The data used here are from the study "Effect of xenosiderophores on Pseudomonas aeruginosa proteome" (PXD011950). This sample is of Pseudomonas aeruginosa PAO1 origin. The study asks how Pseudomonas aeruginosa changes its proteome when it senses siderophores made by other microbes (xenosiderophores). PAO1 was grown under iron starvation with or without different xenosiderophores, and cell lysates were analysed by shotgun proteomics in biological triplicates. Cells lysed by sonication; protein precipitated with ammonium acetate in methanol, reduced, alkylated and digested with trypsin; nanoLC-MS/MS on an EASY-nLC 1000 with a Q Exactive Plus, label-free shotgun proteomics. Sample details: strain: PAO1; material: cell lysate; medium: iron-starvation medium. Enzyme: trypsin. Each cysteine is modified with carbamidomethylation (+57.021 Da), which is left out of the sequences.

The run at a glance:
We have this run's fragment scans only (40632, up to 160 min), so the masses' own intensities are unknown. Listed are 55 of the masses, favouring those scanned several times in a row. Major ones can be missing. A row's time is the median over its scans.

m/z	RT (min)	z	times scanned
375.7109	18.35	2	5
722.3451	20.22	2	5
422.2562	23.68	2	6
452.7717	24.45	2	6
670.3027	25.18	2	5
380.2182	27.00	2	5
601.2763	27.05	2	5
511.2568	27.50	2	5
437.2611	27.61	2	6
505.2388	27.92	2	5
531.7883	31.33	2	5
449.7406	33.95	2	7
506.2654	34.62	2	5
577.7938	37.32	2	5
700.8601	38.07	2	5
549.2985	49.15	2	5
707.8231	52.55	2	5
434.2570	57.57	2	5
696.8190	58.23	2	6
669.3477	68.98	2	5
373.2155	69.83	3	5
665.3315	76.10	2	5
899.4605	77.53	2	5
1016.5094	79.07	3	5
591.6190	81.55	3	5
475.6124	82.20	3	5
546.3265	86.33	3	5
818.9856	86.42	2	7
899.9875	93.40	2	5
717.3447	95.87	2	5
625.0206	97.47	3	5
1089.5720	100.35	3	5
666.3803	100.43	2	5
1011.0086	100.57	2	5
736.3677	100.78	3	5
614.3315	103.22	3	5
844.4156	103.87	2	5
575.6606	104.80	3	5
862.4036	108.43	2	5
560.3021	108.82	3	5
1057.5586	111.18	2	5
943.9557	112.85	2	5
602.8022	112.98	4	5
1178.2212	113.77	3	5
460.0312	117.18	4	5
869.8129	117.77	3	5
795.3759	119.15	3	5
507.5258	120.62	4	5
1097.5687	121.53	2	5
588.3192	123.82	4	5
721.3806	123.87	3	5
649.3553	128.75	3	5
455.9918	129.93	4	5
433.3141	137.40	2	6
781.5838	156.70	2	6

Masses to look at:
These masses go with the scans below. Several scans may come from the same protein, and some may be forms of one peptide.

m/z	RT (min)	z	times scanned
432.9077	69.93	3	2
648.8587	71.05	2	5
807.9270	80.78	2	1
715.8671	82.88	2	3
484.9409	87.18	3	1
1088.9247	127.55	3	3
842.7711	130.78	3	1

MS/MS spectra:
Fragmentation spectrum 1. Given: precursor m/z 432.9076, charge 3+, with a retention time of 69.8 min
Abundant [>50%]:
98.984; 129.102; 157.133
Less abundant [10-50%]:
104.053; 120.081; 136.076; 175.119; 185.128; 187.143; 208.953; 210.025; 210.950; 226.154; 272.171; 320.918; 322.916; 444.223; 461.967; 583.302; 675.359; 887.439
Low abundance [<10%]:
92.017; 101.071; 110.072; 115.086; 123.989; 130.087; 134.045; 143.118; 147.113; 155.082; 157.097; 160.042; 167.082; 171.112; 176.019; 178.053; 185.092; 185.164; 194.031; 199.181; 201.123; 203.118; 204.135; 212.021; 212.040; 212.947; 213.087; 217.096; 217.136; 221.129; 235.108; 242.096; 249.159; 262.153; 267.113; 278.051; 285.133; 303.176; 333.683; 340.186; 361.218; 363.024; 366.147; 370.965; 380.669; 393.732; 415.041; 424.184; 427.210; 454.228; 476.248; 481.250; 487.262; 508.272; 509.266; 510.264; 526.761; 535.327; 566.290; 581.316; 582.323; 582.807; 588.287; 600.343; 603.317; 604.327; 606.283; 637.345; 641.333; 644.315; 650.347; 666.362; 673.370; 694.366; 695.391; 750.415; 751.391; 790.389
Call: ALPKPDAGLMQR, 99%
Ions assigned: 101.071 = immonium Q; 104.053 = immonium M; 157.133 = a2; 175.119 = y1; 185.128 = b2; 303.176 = y2; 444.223 = y8++; 454.228 = int(PDAGL); 508.272 = y9++; 566.290 = int(PKPDAG); 604.327 = y5; 675.359 = y6; 750.415 = b8; 790.389 = y7; 887.439 = y8

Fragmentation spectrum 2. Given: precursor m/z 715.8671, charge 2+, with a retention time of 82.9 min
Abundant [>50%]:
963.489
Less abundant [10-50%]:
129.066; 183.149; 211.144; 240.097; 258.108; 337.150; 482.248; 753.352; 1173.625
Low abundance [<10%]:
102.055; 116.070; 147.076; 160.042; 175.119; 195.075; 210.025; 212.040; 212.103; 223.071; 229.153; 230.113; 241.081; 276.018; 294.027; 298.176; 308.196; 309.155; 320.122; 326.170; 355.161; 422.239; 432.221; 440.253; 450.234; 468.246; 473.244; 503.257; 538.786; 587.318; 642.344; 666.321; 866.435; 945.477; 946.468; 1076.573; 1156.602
Call: EQPLPLSYAQER, 99%
Ions assigned: 102.055 = a1; 175.119 = y1; 183.149 = int(PL-CO); 211.144 = int(PL); 230.113 = a2; 240.097 = b2-H2O; 241.081 = b2-NH3; 258.108 = b2; 298.176 = int(PLS); 308.196 = int(PLP); 337.150 = b3-H2O; 355.161 = b3; 432.221 = y3; 440.253 = a4; 450.234 = b4-H2O; 468.246 = b4; 473.244 = y8-H2O++; 482.248 = y8++; 503.257 = y4; 538.786 = y9++; 587.318 = y10++; 642.344 = y11-H2O++; 666.321 = y5; 753.352 = y6; 866.435 = y7; 945.477 = y8-H2O; 946.468 = y8-NH3; 963.489 = y8; 1076.573 = y9; 1156.602 = y10-NH3; 1173.625 = y10

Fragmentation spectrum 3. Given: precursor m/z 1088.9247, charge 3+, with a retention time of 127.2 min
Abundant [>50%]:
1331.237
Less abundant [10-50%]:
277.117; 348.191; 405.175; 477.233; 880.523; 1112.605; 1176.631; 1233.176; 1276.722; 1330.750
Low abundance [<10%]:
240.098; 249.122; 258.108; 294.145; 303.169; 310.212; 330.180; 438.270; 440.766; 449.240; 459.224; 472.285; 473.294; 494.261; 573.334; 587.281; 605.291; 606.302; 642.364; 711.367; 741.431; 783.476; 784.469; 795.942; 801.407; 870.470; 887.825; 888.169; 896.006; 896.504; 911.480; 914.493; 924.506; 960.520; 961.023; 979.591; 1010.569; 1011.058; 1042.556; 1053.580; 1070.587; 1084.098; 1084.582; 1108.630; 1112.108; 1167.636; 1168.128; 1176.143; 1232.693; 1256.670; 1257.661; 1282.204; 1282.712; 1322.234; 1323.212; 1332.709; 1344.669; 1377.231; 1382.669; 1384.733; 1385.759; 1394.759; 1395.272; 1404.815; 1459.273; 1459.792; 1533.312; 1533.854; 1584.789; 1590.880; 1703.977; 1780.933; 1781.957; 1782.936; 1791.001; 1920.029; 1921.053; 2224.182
Call: SLFEQPVLQGFVESLGEKPAEVPPITPVTR, 99%
Ions assigned: 240.098 = int(EQ-H2O); 249.122 = int(FE-CO); 258.108 = int(EQ); 277.117 = int(FE); 310.212 = int(PVL); 330.180 = b3-H2O; 348.191 = b3; 405.175 = int(FEQ); 438.270 = int(QPVL); 440.766 = y8++; 449.240 = a4; 459.224 = b4-H2O; 472.285 = y4; 477.233 = b4; 494.261 = int(PAEVP); 573.334 = y5; 587.281 = b5-H2O; 605.291 = b5; 783.476 = y7; 795.942 = y15++; 801.407 = b7; 880.523 = y8; 896.006 = y17++; 914.493 = b8; 960.520 = y18++; 979.591 = y9; 1042.556 = b9; 1108.630 = y10; 1112.108 = y21++; 1112.605 = y21++ isotope; 1167.636 = y22-NH3++; 1168.128 = y22-NH3++ isotope; 1176.143 = y22++; 1232.693 = y23++; 1276.722 = y12; 1282.204 = y24++; 1282.712 = y24++ isotope; 1322.234 = y25-NH3++; 1330.750 = y25++; 1385.759 = y26-H2O++; 1394.759 = y26++; 1404.815 = y13; 1459.273 = y27++; 1533.854 = y14; 1590.880 = y15; 1703.977 = y16; 1791.001 = y17; 1920.029 = y18

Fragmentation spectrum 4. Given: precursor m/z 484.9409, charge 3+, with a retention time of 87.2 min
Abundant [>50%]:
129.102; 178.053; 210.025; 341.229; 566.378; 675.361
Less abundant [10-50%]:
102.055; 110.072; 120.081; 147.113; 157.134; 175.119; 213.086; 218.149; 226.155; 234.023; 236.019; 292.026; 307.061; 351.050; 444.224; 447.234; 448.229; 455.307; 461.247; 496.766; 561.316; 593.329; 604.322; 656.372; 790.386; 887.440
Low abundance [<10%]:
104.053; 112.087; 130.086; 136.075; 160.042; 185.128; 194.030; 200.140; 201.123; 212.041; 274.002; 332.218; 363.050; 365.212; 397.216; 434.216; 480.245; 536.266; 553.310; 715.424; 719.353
Compared with scan 1, this peptide measures about 156.10 Da heavier. Shared peaks include that scan's y1, y5, y6, y7, y8 and y8++. Moved by the same mass: scan 1's b2 to 341.229 (b3 here).
Call: RALPKPDAGLMQR, 99%
Ions assigned: 104.053 = immonium M; 112.087 = immonium R-NH3; 175.119 = y1; 332.218 = b6++; 341.229 = b3; 434.216 = y3; 444.224 = y8++; 566.378 = b5; 604.322 = y5; 675.361 = y6; 790.386 = y7; 887.440 = y8

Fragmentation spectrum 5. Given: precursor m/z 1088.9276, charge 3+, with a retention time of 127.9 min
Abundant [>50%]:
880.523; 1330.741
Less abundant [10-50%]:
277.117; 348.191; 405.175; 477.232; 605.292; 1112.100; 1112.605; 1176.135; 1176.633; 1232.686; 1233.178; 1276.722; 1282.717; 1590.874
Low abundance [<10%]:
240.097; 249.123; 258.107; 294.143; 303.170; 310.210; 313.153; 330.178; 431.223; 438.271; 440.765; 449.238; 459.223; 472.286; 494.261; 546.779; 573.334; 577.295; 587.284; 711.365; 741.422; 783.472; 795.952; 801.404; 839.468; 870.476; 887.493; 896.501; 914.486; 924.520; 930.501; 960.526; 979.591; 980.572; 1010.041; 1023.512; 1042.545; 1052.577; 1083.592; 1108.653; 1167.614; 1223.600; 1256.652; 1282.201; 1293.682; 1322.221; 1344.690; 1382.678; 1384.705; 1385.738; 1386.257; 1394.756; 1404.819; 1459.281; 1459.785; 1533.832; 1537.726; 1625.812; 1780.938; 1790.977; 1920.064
Same precursor as scan 3. The peaks in common include that scan's y18++, y21++, y22++, y23++, y24++, y25++, y26++ and y27++.
Call: SLFEQPVLQGFVESLGEKPAEVPPITPVTR, 99%
Ions assigned: 240.097 = int(EQ-H2O); 249.123 = int(FE-CO); 258.107 = int(EQ); 277.117 = int(FE); 310.210 = int(PVL); 330.178 = b3-H2O; 348.191 = b3; 405.175 = int(FEQ); 438.271 = int(QPVL); 440.765 = y8++; 449.238 = a4; 459.223 = b4-H2O; 472.286 = y4; 477.232 = b4; 494.261 = int(PAEVP); 573.334 = y5; 577.295 = a5; 587.284 = b5-H2O; 605.292 = b5; 783.472 = y7; 795.952 = y15++; 801.404 = b7; 880.523 = y8; 887.493 = y17-NH3++; 896.501 = b8-H2O; 914.486 = b8; 960.526 = y18++; 979.591 = y9; 1010.041 = y19++; 1042.545 = b9; 1083.592 = y20++; 1108.653 = y10; 1112.100 = y21++; 1112.605 = y21++ isotope; 1167.614 = y22-NH3++; 1176.135 = y22++; 1176.633 = y22++ isotope; 1232.686 = y23++; 1233.178 = y23++ isotope; 1276.722 = y12; 1282.201 = y24++; 1322.221 = y25-NH3++; 1330.741 = y25++; 1385.738 = y26-H2O++; 1386.257 = y26-NH3++; 1394.756 = y26++; 1404.819 = y13; 1459.281 = y27++; 1459.785 = y27++ isotope; 1590.874 = y15; 1790.977 = y17; 1920.064 = y18

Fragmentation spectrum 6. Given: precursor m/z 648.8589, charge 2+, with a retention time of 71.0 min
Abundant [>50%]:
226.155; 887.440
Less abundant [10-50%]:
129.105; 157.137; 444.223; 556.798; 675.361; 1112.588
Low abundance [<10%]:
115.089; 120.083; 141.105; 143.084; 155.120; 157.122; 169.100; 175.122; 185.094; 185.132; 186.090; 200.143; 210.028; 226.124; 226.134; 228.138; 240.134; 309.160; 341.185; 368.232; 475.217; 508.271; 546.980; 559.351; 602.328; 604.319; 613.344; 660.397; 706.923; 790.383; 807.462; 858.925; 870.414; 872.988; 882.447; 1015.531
Same neutral mass as scan 1, in a different charge state. The peaks in common include that scan's b2, y1, y5, y6, y7, y8, y8++ and y9++.
Call: ALPKPDAGLMQR, 99%
Ions assigned: 157.137 = a2; 175.122 = y1; 185.132 = b2; 226.155 = int(PK); 341.185 = int(KPD); 444.223 = y8++; 508.271 = y9++; 556.798 = y10++; 604.319 = y5; 613.344 = y11++; 675.361 = y6; 790.383 = y7; 870.414 = y8-NH3; 887.440 = y8; 1015.531 = y9; 1112.588 = y10

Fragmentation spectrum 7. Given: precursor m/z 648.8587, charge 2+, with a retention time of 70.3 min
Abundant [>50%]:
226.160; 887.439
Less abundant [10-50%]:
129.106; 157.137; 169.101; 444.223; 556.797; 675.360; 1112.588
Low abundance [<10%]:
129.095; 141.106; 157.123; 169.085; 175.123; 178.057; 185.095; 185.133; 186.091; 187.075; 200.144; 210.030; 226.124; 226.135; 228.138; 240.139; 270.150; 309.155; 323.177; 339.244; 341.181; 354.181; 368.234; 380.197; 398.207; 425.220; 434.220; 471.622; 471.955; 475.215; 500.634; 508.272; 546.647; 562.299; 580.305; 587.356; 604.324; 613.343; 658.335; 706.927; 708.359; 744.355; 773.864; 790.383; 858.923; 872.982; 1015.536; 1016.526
The same precursor as scan 6. Recurring here: that scan's y7, y8, y8++, y9, y9++, y10, y10++ and y11++.
Call: ALPKPDAGLMQR, 99%
Ions assigned: 341.181 = int(KPD); 434.220 = y3; 444.223 = y8++; 508.272 = y9++; 556.797 = y10++; 604.324 = y5; 613.343 = y11++; 658.335 = y6-NH3; 675.360 = y6; 790.383 = y7; 887.439 = y8; 1015.536 = y9; 1112.588 = y10

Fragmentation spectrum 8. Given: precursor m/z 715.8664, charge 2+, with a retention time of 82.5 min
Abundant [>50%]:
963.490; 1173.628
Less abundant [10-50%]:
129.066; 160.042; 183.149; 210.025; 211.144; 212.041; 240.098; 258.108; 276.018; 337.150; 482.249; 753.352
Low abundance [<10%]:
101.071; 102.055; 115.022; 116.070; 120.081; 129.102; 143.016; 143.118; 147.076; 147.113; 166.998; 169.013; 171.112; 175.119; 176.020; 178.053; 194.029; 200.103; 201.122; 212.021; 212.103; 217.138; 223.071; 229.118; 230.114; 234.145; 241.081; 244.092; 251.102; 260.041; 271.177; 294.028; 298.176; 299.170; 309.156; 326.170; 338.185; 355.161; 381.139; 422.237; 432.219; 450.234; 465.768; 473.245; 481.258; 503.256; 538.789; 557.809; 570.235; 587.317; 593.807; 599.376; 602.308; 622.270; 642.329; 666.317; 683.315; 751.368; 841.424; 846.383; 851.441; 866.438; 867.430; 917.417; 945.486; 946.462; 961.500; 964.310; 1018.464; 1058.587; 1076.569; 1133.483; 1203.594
The same precursor as scan 2 and at about the same time. The peaks in common include that scan's y6, y7, y8, y8++, y9, y9++, y10 and y10++.
Call: EQPLPLSYAQER, 99%
Ions assigned: 101.071 = immonium Q; 102.055 = a1; 175.119 = y1; 183.149 = int(PL-CO); 200.103 = int(AQ); 201.122 = int(LS); 211.144 = int(PL); 230.114 = a2; 240.098 = b2-H2O; 241.081 = b2-NH3; 251.102 = int(SY); 258.108 = b2; 298.176 = int(PLS); 337.150 = b3-H2O; 355.161 = b3; 432.219 = y3; 450.234 = b4-H2O; 473.245 = y8-H2O++; 482.249 = y8++; 503.256 = y4; 538.789 = y9++; 587.317 = y10++; 666.317 = y5; 753.352 = y6; 866.438 = y7; 945.486 = y8-H2O; 946.462 = y8-NH3; 963.490 = y8; 1076.569 = y9; 1173.628 = y10

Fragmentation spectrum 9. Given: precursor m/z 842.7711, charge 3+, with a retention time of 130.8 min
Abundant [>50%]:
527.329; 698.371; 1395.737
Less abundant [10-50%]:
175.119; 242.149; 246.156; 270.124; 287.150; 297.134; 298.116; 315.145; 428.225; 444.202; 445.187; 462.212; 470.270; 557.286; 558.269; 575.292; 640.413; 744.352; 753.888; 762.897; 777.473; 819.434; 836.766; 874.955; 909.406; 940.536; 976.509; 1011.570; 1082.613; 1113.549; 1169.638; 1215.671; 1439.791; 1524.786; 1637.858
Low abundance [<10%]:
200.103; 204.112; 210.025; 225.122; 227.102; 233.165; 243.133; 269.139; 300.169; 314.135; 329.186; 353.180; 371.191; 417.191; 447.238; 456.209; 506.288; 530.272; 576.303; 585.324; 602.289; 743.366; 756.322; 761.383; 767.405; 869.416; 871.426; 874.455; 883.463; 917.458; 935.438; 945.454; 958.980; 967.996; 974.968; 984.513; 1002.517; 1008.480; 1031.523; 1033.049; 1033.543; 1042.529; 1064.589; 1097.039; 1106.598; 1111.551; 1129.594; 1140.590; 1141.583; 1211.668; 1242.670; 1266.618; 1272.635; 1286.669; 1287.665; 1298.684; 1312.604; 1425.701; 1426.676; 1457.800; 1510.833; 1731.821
Call: QWFLWQLEPESAAYHIPAALR, 99%
Ions assigned: 175.119 = y1; 225.122 = int(LE-H2O); 227.102 = int(EP); 242.149 = int(QL); 243.133 = int(LE); 287.150 = a2; 297.134 = b2-H2O; 298.116 = b2-NH3; 300.169 = int(LW); 314.135 = int(PES); 315.145 = b2; 353.180 = int(QLE-H2O); 371.191 = int(QLE); 444.202 = b3-H2O; 445.187 = b3-NH3; 447.238 = int(WFL); 456.209 = int(PESAA); 462.212 = b3; 506.288 = y9++; 527.329 = y5; 557.286 = b4-H2O; 558.269 = b4-NH3; 575.292 = b4; 585.324 = y11++; 640.413 = y6; 698.371 = y13++; 743.366 = b5-H2O; 744.352 = b5-NH3; 753.888 = y14-H2O++; 761.383 = b5; 762.897 = y14++; 777.473 = y7; 819.434 = y15++; 836.766 = prec-H2O+++; 871.426 = b6-H2O; 874.455 = y16-H2O++; 874.955 = y16-NH3++; 883.463 = y16++; 935.438 = b15-NH3++; 940.536 = y8; 967.996 = y17-NH3++; 976.509 = y17++; 984.513 = b7-H2O; 1002.517 = b7; 1011.570 = y9; 1033.049 = y18++; 1082.613 = y10; 1113.549 = b8-H2O; 1169.638 = y11; 1298.684 = y12; 1395.737 = y13; 1426.676 = b11-H2O; 1524.786 = y14; 1637.858 = y15; 1731.821 = b14-H2O

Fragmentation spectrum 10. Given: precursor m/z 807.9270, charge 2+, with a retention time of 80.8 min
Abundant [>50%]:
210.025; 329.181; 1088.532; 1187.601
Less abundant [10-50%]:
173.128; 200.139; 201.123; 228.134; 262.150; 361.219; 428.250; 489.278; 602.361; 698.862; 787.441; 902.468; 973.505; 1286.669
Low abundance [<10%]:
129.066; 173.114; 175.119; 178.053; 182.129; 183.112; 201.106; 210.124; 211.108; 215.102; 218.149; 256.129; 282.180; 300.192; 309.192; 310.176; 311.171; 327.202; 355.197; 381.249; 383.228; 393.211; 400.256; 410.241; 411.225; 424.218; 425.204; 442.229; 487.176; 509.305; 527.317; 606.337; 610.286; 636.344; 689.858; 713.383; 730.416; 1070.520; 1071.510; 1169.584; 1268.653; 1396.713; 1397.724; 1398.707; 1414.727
Call: TVQVVDADGQLQVSR, 99%
Ions assigned: 173.128 = a2; 175.119 = y1; 183.112 = b2-H2O; 200.139 = int(VQ-CO); 201.123 = b2; 215.102 = int(VD); 228.134 = int(VQ); 262.150 = y2; 311.171 = b3-H2O; 327.202 = int(VQV); 329.181 = b3; 361.219 = y3; 400.256 = a4; 410.241 = b4-H2O; 411.225 = b4-NH3; 428.250 = b4; 442.229 = int(QVVD); 489.278 = y4; 509.305 = b5-H2O; 527.317 = b5; 602.361 = y5; 698.862 = y13-H2O++; 713.383 = b7; 730.416 = y6; 787.441 = y7; 902.468 = y8; 973.505 = y9; 1070.520 = y10-H2O; 1071.510 = y10-NH3; 1088.532 = y10; 1169.584 = y11-H2O; 1187.601 = y11; 1268.653 = y12-H2O; 1286.669 = y12; 1396.713 = y13-H2O; 1414.727 = y13

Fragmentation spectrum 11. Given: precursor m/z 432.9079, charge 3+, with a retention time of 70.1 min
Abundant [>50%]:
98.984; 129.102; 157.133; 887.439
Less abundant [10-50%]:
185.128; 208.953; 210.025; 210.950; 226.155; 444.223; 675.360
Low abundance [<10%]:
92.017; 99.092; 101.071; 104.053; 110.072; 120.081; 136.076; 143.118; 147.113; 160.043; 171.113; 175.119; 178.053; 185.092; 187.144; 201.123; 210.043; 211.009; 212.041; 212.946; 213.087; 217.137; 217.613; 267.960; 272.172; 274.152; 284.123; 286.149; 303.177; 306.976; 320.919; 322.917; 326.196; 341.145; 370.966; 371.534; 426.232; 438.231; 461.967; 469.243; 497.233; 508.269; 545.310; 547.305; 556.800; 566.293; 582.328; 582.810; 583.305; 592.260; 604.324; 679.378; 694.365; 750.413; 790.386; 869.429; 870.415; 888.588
Same precursor as scan 1 and at about the same time. Shared peaks include scan 1's y1, y2, y5, y6, y7, y8, y8++ and y9++.
Call: ALPKPDAGLMQR, 99%
Ions assigned: 101.071 = immonium Q; 104.053 = immonium M; 143.118 = int(GL-CO); 157.133 = a2; 171.113 = int(GL); 175.119 = y1; 185.092 = int(PD-CO); 185.128 = b2; 213.087 = int(PD); 217.613 = y3++; 226.155 = int(PK); 274.152 = y4++; 284.123 = int(PDA); 286.149 = y2-NH3; 303.177 = y2; 341.145 = int(PDAG); 371.534 = y10+++; 438.231 = int(PKPD); 444.223 = y8++; 508.269 = y9++; 547.305 = y4; 556.800 = y10++; 566.293 = int(PKPDAG); 604.324 = y5; 675.360 = y6; 750.413 = b8; 790.386 = y7; 869.429 = y8-H2O; 870.415 = y8-NH3; 887.439 = y8

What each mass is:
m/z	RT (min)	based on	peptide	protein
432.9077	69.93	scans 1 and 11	ALPKPDAGLMQR	pvdJ
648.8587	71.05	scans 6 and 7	ALPKPDAGLMQR	pvdJ
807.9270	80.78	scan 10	TVQVVDADGQLQVSR	pvdJ
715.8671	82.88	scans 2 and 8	EQPLPLSYAQER	pvdJ
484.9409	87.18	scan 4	RALPKPDAGLMQR	pvdJ
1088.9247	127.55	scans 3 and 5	SLFEQPVLQGFVESLGEKPAEVPPITPVTR	pvdJ
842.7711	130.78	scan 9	QWFLWQLEPESAAYHIPAALR	pvdJ

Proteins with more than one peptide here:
- Scans 1, 2, 3, 4, 5, 6, 7, 8, 9, 10 and 11: 6 peptides of PvdJ (pvdJ, Q9I181). These scans cover residues 973-985, 1046-1108 and 1143-1157 of its 2157 residues.